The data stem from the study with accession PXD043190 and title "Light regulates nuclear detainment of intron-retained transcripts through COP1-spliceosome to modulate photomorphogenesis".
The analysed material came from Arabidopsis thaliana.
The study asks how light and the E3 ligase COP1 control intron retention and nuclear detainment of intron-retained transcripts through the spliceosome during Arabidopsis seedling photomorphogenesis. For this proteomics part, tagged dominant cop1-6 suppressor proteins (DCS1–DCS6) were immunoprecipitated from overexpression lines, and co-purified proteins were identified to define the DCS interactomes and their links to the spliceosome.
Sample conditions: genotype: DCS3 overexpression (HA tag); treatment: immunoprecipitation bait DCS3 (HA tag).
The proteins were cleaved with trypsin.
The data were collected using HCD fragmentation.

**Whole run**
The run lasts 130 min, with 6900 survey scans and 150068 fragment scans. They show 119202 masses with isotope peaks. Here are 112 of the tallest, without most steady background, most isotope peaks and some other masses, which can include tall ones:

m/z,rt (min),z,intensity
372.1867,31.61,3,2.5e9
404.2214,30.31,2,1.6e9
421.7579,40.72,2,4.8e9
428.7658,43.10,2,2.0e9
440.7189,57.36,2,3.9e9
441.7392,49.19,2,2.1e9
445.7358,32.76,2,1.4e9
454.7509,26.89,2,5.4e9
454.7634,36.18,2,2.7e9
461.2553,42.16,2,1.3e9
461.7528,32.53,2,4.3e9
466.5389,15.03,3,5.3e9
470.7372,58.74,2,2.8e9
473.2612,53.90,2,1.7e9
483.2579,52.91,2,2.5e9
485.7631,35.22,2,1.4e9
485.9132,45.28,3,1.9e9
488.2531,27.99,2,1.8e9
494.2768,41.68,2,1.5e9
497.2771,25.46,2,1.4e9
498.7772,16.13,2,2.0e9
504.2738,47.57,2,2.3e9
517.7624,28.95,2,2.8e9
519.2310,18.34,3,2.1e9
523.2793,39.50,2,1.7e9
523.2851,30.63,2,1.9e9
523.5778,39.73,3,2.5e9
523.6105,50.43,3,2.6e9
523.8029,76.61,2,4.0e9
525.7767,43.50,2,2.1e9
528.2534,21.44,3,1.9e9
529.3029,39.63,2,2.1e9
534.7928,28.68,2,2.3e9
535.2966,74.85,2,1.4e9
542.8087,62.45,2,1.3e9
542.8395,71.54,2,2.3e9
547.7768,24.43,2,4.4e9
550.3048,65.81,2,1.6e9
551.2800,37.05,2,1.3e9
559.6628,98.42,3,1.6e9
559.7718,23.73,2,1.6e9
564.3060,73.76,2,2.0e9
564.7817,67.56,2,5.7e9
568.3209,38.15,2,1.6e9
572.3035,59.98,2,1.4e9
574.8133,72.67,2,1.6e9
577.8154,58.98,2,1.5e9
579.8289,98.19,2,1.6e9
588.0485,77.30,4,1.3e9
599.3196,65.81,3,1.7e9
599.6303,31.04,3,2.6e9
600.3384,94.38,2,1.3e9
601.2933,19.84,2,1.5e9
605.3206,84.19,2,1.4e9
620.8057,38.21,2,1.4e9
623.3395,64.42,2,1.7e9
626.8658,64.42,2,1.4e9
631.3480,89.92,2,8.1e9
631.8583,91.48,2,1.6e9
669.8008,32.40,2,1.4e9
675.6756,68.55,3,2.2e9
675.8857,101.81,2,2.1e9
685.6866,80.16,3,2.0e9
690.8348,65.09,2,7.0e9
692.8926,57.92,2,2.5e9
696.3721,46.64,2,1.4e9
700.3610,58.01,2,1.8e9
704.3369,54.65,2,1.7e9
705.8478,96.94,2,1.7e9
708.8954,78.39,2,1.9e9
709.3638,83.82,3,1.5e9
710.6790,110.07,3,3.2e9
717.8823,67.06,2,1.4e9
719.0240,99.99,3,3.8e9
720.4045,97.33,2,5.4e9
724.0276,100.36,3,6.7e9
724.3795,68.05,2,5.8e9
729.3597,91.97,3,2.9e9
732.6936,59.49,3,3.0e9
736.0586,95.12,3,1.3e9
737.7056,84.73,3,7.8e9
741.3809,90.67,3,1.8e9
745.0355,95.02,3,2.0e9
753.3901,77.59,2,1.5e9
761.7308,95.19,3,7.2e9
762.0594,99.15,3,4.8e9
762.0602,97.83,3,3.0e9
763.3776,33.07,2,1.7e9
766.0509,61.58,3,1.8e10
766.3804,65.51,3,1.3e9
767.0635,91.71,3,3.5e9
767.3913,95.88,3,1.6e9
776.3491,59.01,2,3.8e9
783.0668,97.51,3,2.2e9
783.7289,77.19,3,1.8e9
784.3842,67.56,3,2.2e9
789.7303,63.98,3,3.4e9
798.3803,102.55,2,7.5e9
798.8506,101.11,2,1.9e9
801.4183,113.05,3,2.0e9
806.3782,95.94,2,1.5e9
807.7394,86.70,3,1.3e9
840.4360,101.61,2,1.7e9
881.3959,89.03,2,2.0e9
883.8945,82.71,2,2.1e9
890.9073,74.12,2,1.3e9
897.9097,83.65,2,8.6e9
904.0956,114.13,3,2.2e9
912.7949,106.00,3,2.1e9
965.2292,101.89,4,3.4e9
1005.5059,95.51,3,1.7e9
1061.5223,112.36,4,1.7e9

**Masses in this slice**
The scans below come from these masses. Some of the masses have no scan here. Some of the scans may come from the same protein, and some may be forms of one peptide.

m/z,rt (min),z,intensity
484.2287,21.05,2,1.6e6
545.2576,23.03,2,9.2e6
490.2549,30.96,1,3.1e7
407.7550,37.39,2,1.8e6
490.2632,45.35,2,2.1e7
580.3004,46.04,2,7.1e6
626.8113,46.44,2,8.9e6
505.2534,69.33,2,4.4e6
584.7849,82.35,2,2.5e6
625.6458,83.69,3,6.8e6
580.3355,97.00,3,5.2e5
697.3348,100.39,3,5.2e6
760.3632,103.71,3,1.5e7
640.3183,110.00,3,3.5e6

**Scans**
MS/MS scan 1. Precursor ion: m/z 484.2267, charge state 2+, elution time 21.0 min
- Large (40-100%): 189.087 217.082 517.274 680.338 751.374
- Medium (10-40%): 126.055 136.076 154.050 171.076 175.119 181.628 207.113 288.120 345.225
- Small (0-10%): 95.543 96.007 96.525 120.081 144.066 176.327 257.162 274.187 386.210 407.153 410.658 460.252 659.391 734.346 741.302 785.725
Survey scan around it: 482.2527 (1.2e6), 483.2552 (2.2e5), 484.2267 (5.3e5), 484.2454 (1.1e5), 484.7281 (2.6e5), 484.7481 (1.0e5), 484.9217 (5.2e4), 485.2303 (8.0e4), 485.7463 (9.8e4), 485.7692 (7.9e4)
Interpreted peaks: 175.119 y1 +R | 274.187 y2 +V | 345.225 y3 +A | 460.252 y4 +D | 517.274 y5 +G | 680.338 y6 +Y | 751.374 y7 +A | 217.082 b2 +SE | 288.120 b3 +A | 257.162 y2-NH3 | 734.346 y7-NH3 | 189.087 a2 | 407.153 internal-AYGD | 136.076 imm Y
Assignment: SEAYGDAVR
Est. probability: 99%

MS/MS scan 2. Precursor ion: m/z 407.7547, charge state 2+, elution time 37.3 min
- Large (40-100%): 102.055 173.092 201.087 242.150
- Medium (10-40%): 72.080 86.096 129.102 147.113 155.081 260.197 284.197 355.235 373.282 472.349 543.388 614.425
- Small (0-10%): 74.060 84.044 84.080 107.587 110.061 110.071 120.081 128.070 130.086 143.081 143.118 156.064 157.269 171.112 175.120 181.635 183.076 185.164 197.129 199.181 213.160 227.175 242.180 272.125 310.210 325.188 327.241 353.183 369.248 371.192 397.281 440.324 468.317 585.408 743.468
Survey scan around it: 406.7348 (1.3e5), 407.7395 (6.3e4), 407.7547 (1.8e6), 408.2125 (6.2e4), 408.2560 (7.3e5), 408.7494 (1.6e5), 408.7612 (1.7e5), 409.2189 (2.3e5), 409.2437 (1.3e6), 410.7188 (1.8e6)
Interpreted peaks: 147.113 y1 +K | 260.197 y2 +L | 373.282 y3 +L | 472.349 y4 +V | 543.388 y5 +A | 614.425 y6 +A | 743.468 y7 +E | 201.087 b2 +AE | 272.125 b3 +A | 129.102 y1-H2O | 130.086 y1-NH3 | 183.076 b2-H2O | 173.092 a2 | 143.081 internal-AA | 143.118 internal-AV-CO | 171.112 internal-AV | 185.164 internal-VL-CO | 199.181 internal-LL-CO | 213.160 internal-VL | 227.175 internal-LL | 242.150 internal-AAV | 284.197 internal-AVL | 355.235 internal-AAVL | 371.192 internal-EAAV | 397.281 internal-AVLL | 72.080 imm V | 84.044 imm E-H2O | 84.080 imm K-NH3 | 86.096 imm L/I | 102.055 imm E
Assignment: AEAAVLLK
Est. probability: 99%

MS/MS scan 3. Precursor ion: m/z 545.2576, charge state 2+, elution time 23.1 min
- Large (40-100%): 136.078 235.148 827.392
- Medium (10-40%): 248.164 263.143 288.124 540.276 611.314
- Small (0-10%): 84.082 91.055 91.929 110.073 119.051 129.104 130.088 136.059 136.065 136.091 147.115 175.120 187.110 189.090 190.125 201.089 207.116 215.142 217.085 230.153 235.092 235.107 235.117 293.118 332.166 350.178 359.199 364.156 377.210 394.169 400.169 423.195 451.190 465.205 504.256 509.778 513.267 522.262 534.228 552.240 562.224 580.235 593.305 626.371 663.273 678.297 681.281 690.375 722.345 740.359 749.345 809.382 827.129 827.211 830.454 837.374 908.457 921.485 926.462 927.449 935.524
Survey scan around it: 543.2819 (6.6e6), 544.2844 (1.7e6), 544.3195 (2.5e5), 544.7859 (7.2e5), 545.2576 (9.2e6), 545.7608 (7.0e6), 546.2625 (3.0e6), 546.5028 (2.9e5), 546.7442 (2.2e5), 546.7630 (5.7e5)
Interpreted peaks: 147.115 y1 +K | 248.164 y2 +T | 377.210 y3 +E | 540.276 y4 +Y | 611.314 y5 +A | 740.359 y6 +E | 827.392 y7 +S | 926.462 y8 +V | 263.143 b2 +YV | 350.178 b3 +S | 129.104 y1-H2O | 130.088 y1-NH3 | 230.153 y2-H2O | 359.199 y3-H2O | 522.262 y4-H2O | 593.305 y5-H2O | 722.345 y6-H2O | 809.382 y7-H2O | 908.457 y8-H2O | 332.166 b3-H2O | 235.148 a2 | 187.110 internal-VS | 189.090 internal-SE-CO | 201.089 internal-EA | 217.085 internal-SE | 288.124 internal-SEA | 293.118 internal-YE | 364.156 internal-EAY | 394.169 internal-YET | 451.190 internal-SEAY | 465.205 internal-AYET | 84.082 imm K-NH3 | 136.078 imm Y
Assignment: YVSEAYETK
Est. probability: 99%

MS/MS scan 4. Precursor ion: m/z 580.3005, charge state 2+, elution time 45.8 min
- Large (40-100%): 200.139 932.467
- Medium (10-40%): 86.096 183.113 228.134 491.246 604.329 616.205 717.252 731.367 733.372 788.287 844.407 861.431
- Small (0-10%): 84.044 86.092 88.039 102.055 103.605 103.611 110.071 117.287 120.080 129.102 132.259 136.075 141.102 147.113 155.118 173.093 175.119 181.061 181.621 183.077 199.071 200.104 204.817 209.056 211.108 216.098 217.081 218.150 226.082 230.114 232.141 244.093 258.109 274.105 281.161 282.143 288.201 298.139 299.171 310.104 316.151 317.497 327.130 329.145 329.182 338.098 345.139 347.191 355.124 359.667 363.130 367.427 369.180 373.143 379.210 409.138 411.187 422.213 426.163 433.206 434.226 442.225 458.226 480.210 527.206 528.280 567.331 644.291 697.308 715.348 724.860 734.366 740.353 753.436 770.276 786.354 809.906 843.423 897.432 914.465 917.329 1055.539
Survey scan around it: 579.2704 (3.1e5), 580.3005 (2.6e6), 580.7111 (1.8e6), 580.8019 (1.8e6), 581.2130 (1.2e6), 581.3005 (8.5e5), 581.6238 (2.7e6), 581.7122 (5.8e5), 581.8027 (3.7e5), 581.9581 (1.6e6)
Interpreted peaks: 147.113 y1 +K | 218.150 y2 +A | 347.191 y3 +E | 434.226 y4 +S | 491.246 y5 +G | 604.329 y6 +I | 733.372 y7 +E | 861.431 y8 +Q | 932.467 y9 +A | 228.134 b2 +NI | 299.171 b3 +A | 129.102 y1-H2O | 329.182 y3-H2O | 843.423 y8-H2O | 844.407 y8-NH3 | 422.213 y8-H2O++ | 914.465 y9-H2O | 458.226 y9-NH3++ | 211.108 b2-NH3 | 281.161 b3-H2O | 282.143 b3-NH3 | 200.139 a2 | 199.071 internal-SE-H2O | 200.104 internal-AQ | 217.081 internal-SE | 230.114 internal-QE-CO | 258.109 internal-QE | 274.105 internal-GSE | 329.145 internal-AQE | 345.139 internal-GSEA | 84.044 imm E-H2O | 86.096 imm L/I | 102.055 imm E
Assignment: NIAQEIGSEAK
Est. probability: 99%

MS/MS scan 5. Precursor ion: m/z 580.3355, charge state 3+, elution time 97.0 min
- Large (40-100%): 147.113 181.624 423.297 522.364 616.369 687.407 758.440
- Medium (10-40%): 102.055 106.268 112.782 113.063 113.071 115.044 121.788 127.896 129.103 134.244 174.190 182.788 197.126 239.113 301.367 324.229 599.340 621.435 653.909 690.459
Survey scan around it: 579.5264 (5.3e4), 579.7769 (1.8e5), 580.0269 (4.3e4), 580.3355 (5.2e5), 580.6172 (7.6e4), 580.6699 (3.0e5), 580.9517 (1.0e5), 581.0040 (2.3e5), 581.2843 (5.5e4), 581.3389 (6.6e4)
Interpreted peaks: 147.113 y1 +K | 616.369 y5 | 687.407 y6 +A | 758.440 y7 +A | 197.126 b2 +VP | 423.297 b4 +IL | 522.364 b5 +V | 621.435 b6 +V | 129.103 y1-H2O | 599.340 y5-NH3 | 690.459 b7-H2O | 324.229 internal-PIL | 102.055 imm E
Assignment: VPILVVSSGEAAQEVLK
Est. probability: 99%

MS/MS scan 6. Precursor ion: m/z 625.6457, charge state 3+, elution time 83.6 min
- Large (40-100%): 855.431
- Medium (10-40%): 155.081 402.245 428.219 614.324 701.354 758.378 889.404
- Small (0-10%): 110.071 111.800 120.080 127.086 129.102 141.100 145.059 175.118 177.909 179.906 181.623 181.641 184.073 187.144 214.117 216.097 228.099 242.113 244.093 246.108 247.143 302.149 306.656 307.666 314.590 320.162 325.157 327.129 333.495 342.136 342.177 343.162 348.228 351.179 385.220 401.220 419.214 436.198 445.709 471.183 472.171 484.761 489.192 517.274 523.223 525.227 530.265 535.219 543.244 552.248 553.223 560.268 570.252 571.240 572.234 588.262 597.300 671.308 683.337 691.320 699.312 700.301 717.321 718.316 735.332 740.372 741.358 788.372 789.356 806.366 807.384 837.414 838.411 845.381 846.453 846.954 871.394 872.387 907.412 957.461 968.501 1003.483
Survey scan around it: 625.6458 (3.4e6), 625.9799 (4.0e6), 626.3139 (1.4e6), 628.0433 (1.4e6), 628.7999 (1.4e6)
Interpreted peaks: 175.118 y1 +R | 402.245 y3 +NI | 517.274 y4 +D | 614.324 y5 +P | 307.666 y5++ | 701.354 y6 +S | 351.179 y6++ | 758.378 y7 +G | 855.431 y8 +P | 428.219 y8++ | 484.761 y9++ +L | 145.059 b2 +SG | 246.108 b3 +T | 489.192 b5 +NE | 588.262 b6 +V | 735.332 b7 +F | 806.366 b8 +A | 907.412 b9 +T | 385.220 y3-NH3 | 597.300 y5-NH3 | 342.177 y6-H2O++ | 740.372 y7-H2O | 741.358 y7-NH3 | 837.414 y8-H2O | 838.411 y8-NH3 | 419.214 y8-H2O++ | 228.099 b3-H2O | 342.136 b4-H2O | 471.183 b5-H2O | 472.171 b5-NH3 | 570.252 b6-H2O | 571.240 b6-NH3 | 717.321 b7-H2O | 889.404 b9-H2O | 560.268 a6 | 127.086 internal-PG-CO | 155.081 internal-PG | 216.097 internal-TN | 242.113 internal-PGS | 244.093 internal-NE | 247.143 internal-VF | 302.149 internal-FAT-H2O | 320.162 internal-FAT | 327.129 internal-PDN | 343.162 internal-NEV | 120.080 imm F
Assignment: SGTNEVFATLPGSPDNIR
Est. probability: 99%

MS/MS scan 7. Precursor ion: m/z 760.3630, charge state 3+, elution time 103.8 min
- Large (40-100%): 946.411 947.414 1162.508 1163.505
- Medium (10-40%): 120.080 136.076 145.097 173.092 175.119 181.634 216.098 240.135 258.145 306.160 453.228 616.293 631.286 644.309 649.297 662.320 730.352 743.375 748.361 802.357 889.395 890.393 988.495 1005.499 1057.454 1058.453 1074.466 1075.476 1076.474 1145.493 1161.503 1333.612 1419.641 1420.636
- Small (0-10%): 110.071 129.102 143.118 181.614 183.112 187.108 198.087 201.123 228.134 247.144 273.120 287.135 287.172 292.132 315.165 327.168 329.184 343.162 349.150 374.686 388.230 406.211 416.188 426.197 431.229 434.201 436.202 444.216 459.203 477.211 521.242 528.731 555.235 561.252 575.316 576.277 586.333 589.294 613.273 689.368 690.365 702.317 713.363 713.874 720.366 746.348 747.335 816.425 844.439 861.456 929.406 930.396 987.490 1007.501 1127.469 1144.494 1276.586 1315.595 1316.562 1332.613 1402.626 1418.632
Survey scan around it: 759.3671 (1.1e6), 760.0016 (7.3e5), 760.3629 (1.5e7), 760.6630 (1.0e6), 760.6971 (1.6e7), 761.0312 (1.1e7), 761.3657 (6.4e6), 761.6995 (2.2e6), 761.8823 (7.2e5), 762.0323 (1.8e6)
Interpreted peaks: 175.119 y1 +R | 306.160 y2 +M | 453.228 y3 +F | 616.293 y4 +Y | 802.357 y6 +GE | 889.395 y7 +S | 946.411 y8 +G | 1074.466 y9 +Q | 1161.503 y10 +S | 1418.632 y13 +SGL | 173.092 b2 +TA | 287.135 b4 +GG | 434.201 b5 +F | 521.242 b6 +S | 649.297 b8 +GA | 748.361 b9 +V | 861.456 b10 +I | 1005.499 b12 +SG | 436.202 y3-NH3 | 1057.454 y9-NH3 | 528.731 y9-H2O++ | 416.188 b5-H2O | 631.286 b8-H2O | 730.352 b9-H2O | 987.490 b12-H2O | 145.097 a2 | 406.211 a5 | 720.366 a9 | 198.087 internal-SGA-H2O | 216.098 internal-SGA | 228.134 internal-GAV | 240.135 internal-ISG-H2O | 258.145 internal-ISG | 273.120 internal-SQG | 292.132 internal-GFS | 315.165 internal-SGAV | 329.184 internal-LSQ | 349.150 internal-GGFS | 120.080 imm F | 136.076 imm Y
Assignment: TAGGFSGAVISGLSQGSGEYFMR
Est. probability: 99%

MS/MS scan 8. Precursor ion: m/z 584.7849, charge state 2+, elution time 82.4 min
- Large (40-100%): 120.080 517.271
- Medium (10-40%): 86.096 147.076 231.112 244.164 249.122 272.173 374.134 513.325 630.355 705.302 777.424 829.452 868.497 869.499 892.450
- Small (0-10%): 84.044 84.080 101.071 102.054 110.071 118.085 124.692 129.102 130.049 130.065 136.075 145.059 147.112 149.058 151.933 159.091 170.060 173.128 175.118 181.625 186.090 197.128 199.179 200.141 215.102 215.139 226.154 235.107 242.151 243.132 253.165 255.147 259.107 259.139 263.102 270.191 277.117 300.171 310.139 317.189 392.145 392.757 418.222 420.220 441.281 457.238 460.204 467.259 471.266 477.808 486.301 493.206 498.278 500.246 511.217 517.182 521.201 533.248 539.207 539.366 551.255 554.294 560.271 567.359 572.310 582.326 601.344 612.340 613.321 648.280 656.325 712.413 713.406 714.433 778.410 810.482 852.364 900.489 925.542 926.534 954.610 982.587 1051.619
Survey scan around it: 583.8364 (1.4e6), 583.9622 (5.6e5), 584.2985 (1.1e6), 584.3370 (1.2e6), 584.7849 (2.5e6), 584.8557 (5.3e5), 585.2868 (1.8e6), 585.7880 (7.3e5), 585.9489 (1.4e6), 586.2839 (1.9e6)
Interpreted peaks: 175.118 y1 +R | 420.220 y4 +GST | 517.271 y5 +P | 259.139 y5++ | 630.355 y6 +L | 777.424 y7 +F | 892.450 y8 +D | 277.117 b2 +EF | 392.145 b3 +D | 539.207 b4 +F | 500.246 y5-NH3 | 612.340 y6-H2O | 259.107 b2-H2O | 374.134 b3-H2O | 521.201 b4-H2O | 102.054 a1 | 249.122 a2 | 511.217 a4 | 145.059 internal-GS | 235.107 internal-FD-CO | 263.102 internal-FD | 84.044 imm E-H2O | 86.096 imm L/I | 120.080 imm F
Assignment: EFDFLPGSTR
Est. probability: 99%
Probably mixed in: IRPSLFDAFGDDSSPK, charge 3, m/z 584.62; its peaks: 147.112 y1 | 244.164 y2 | 270.191 b2 | 567.359 b5 | 648.280 y6 | 705.302 y7 | 829.452 b7 | 900.489 b8

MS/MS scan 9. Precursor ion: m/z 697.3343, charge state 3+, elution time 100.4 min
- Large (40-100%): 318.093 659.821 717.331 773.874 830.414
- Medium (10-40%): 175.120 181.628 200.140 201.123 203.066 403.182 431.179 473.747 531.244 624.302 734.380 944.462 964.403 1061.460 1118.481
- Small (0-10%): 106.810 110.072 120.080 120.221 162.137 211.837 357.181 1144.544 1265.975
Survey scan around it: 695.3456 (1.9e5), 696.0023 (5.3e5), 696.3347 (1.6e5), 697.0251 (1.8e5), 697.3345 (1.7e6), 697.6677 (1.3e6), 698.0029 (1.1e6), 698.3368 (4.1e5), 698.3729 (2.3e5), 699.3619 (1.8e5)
Interpreted peaks: 175.120 y1 +R | 473.747 y8++ | 624.302 y10++ +WD | 659.821 y11++ +A | 717.331 y12++ +D | 773.874 y13++ +L | 830.414 y14++ +L | 944.462 y16++ +DI | 203.066 b2 +SD | 318.093 b3 +D | 431.179 b4 +I | 403.182 a4 | 120.080 imm F
Assignment: SDDILLDAWDFQGRPADR
Est. probability: 99%

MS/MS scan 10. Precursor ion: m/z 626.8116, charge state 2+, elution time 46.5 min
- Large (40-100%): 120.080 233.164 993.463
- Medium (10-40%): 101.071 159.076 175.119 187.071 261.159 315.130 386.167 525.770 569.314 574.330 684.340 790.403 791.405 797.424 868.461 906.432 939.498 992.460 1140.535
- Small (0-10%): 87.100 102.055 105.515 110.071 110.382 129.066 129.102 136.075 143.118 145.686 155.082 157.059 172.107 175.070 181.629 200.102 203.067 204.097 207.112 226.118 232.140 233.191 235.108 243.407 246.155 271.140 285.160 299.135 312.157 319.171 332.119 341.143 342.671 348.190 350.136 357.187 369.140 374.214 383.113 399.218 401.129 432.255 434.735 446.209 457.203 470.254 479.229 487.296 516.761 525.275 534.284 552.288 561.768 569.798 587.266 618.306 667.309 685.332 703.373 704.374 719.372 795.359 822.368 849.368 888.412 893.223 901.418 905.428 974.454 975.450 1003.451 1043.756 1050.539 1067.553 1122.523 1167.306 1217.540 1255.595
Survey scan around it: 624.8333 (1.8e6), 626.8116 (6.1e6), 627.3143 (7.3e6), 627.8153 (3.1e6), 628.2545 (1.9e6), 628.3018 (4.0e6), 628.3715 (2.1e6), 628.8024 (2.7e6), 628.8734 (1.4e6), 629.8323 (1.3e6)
Interpreted peaks: 175.119 y1 +R | 246.155 y2 +A | 374.214 y3 +Q | 487.296 y4 +I | 574.330 y5 +S | 703.373 y6 +E | 790.403 y7 +S | 905.428 y8 +D | 992.460 y9 +S | 261.159 b2 +LF | 348.190 b3 +S | 357.187 y3-NH3 | 888.412 y8-NH3 | 974.454 y9-H2O | 233.164 a2 | 350.136 internal-FSD | 101.071 imm Q | 102.055 imm E | 120.080 imm F
Assignment: LFSDSESIQAR
Est. probability: 99%

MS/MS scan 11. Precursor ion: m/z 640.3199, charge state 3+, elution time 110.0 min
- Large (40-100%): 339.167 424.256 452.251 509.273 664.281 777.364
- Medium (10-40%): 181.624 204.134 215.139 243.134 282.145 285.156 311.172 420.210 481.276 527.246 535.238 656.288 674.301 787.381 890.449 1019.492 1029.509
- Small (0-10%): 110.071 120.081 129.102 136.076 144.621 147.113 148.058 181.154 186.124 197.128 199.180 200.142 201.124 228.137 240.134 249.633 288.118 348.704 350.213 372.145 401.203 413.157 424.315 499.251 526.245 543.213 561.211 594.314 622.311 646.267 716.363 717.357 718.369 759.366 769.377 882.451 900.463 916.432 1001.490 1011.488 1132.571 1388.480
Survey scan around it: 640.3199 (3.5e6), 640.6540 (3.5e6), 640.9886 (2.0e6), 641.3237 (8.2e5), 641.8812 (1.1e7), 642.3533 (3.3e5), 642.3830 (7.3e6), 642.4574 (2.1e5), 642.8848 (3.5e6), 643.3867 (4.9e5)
Interpreted peaks: 147.113 y1 +K | 204.134 y2 +G | 420.210 y4 +SE | 535.238 y5 +D | 664.281 y6 +E | 777.364 y7 +L | 890.449 y8 +I | 1019.492 y9 +E | 1132.571 y10 +L | 716.363 y13++ +GEI | 201.124 b2 +LS | 674.301 b7 | 787.381 b8 +I | 900.463 b9 +L | 1029.509 b10 +E | 129.102 y1-H2O | 186.124 y2-H2O | 646.267 y6-H2O | 1001.490 y9-H2O | 240.134 b3-H2O | 527.246 b6-H2O | 656.288 b7-H2O | 769.377 b8-H2O | 882.451 b9-H2O | 288.118 internal-GET | 401.203 internal-TGEI
Assignment: LSGETGEILEILEDSEGK
Est. probability: 99%

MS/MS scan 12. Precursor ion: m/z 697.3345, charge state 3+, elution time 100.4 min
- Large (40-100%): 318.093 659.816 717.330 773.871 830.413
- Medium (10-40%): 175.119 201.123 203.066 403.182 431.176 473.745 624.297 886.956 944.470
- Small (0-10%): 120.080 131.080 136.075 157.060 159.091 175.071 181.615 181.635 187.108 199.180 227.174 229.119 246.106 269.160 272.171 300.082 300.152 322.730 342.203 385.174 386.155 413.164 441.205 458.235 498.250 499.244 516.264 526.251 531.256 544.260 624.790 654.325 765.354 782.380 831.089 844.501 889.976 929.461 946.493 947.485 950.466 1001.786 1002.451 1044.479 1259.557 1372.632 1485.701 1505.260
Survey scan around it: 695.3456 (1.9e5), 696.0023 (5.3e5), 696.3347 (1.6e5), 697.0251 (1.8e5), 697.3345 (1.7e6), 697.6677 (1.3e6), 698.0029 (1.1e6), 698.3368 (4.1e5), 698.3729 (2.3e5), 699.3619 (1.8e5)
The same precursor as scan 9 and at about the same time. Recurring here: that scan's y1, y8++, y10++, y11++, y12++, y13++, y14++ and y16++.
Interpreted peaks: 175.119 y1 +R | 458.235 y4 +PAD | 473.745 y8++ | 531.256 y9++ +D | 624.297 y10++ +W | 659.816 y11++ +A | 717.330 y12++ +D | 773.871 y13++ +L | 830.413 y14++ +L | 886.956 y15++ +I | 944.470 y16++ +D | 203.066 b2 +SD | 318.093 b3 +D | 431.176 b4 +I | 544.260 b5 +L | 441.205 y4-NH3 | 654.325 y6-NH3 | 929.461 y8-NH3 | 1044.479 y9-NH3 | 765.354 y13-NH3++ | 300.082 b3-H2O | 413.164 b4-H2O | 526.251 b5-H2O | 175.071 a2 | 403.182 a4 | 516.264 a5 | 199.180 internal-IL-CO | 201.123 internal-DI-CO | 227.174 internal-IL | 229.119 internal-DI | 300.152 internal-LDA | 342.203 internal-DIL | 120.080 imm F | 159.091 imm W
Assignment: SDDILLDAWDFQGRPADR
Est. probability: 99%

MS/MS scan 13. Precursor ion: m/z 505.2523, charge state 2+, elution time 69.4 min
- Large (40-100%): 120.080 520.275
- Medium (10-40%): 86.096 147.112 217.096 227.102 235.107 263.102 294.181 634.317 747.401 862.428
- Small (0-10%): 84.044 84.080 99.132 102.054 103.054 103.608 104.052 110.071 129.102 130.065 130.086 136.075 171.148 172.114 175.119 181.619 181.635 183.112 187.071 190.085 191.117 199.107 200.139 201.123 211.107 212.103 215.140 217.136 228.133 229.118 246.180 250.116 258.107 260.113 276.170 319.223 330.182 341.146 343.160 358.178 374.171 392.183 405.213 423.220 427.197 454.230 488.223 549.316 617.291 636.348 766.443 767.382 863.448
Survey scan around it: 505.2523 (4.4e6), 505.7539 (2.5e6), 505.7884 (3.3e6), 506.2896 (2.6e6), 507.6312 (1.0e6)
Interpreted peaks: 147.112 y1 +K | 294.181 y2 +F | 423.220 y3 +E | 520.275 y4 +P | 634.317 y5 +N | 747.401 y6 +L | 862.428 y7 +D | 263.102 b2 +FD | 129.102 y1-H2O | 130.086 y1-NH3 | 276.170 y2-H2O | 405.213 y3-H2O | 617.291 y5-NH3 | 358.178 b3-H2O | 235.107 a2 | 199.107 internal-PE-CO | 200.139 internal-LN-CO | 201.123 internal-DL-CO | 212.103 internal-NP | 227.102 internal-PE | 228.133 internal-LN | 229.118 internal-DL | 341.146 internal-NPE | 343.160 internal-DLN | 374.171 internal-PEF | 454.230 internal-LNPE | 84.044 imm E-H2O | 84.080 imm K-NH3 | 86.096 imm L/I | 102.054 imm E | 120.080 imm F
Assignment: FDLNPEFK
Est. probability: 99%

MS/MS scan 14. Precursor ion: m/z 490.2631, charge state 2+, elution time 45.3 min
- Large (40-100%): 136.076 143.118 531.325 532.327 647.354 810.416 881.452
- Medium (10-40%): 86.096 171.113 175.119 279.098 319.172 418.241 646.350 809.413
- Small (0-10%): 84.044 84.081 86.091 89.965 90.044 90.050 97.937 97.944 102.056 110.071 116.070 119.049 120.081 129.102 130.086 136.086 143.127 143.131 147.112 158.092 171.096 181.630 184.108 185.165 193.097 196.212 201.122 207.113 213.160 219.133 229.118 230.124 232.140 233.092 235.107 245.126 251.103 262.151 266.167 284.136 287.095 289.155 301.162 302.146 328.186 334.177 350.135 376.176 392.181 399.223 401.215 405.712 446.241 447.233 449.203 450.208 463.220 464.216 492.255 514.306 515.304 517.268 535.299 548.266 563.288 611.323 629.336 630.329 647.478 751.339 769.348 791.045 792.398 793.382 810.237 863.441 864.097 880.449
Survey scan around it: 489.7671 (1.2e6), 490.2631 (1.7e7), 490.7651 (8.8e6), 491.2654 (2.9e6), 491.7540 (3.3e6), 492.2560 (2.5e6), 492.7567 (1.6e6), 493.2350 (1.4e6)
Interpreted peaks: 175.119 y1 +R | 262.151 y2 +S | 319.172 y3 +G | 418.241 y4 +V | 531.325 y5 +L | 266.167 y5++ | 646.350 y6 +D | 809.413 y7 +Y | 880.449 y8 +A | 171.113 b2 +VA | 334.177 b3 +Y | 449.203 b4 +D | 158.092 y1-NH3 | 245.126 y2-NH3 | 301.162 y3-H2O | 302.146 y3-NH3 | 401.215 y4-NH3 | 143.118 a2 | 185.165 internal-LV-CO | 201.122 internal-DL-CO | 207.113 internal-AY-CO | 213.160 internal-LV | 229.118 internal-DL | 235.107 internal-AY | 251.103 internal-YD-CO | 279.098 internal-YD | 328.186 internal-DLV | 350.135 internal-AYD | 392.181 internal-YDL | 463.220 internal-AYDL | 86.096 imm L/I | 136.076 imm Y
Assignment: VAYDLVGSR
Est. probability: 99%

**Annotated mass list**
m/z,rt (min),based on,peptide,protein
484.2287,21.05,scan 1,SEAYGDAVR,VPS51
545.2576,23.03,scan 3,YVSEAYETK,SSL8
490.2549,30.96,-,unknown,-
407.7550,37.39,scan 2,AEAAVLLK,VPS51
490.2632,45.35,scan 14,VAYDLVGSR,F15G16.210
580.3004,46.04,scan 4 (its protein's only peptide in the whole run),NIAQEIGSEAK,At1g29060 (or a close relative) (rests on one peptide)
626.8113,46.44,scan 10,LFSDSESIQAR,VPS51
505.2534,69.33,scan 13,FDLNPEFK,At1g66530
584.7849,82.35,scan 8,EFDFLPGSTR,CAMTA2
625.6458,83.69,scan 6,SGTNEVFATLPGSPDNIR,SSL8
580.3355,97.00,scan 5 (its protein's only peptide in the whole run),VPILVVSSGEAAQEVLK,CYP71A13 (or a close relative) (rests on one peptide)
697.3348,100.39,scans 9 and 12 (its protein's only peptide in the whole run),SDDILLDAWDFQGRPADR,NPF6.3 (rests on one peptide)
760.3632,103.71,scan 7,TAGGFSGAVISGLSQGSGEYFMR,F15G16.210
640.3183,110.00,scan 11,LSGETGEILEILEDSEGK,SSL8

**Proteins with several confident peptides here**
- Scans 1, 2 and 10: 3 peptides of Vacuolar protein sorting-associated protein 51 homolog (VPS51, Q0WQ75). These scans cover residues 173-181 and 220-238 of its 780 residues.
- Scans 3, 6 and 11: 3 peptides of Protein STRICTOSIDINE SYNTHASE-LIKE 8 (SSL8, Q9M1J7). These scans cover residues 248-265, 322-339 and 343-351 of its 376 residues.
- Scans 7 and 14: 2 peptides of Eukaryotic aspartyl protease family protein (F15G16.210, Q9M356). These scans cover residues 116-138 and 467-475 of its 483 residues.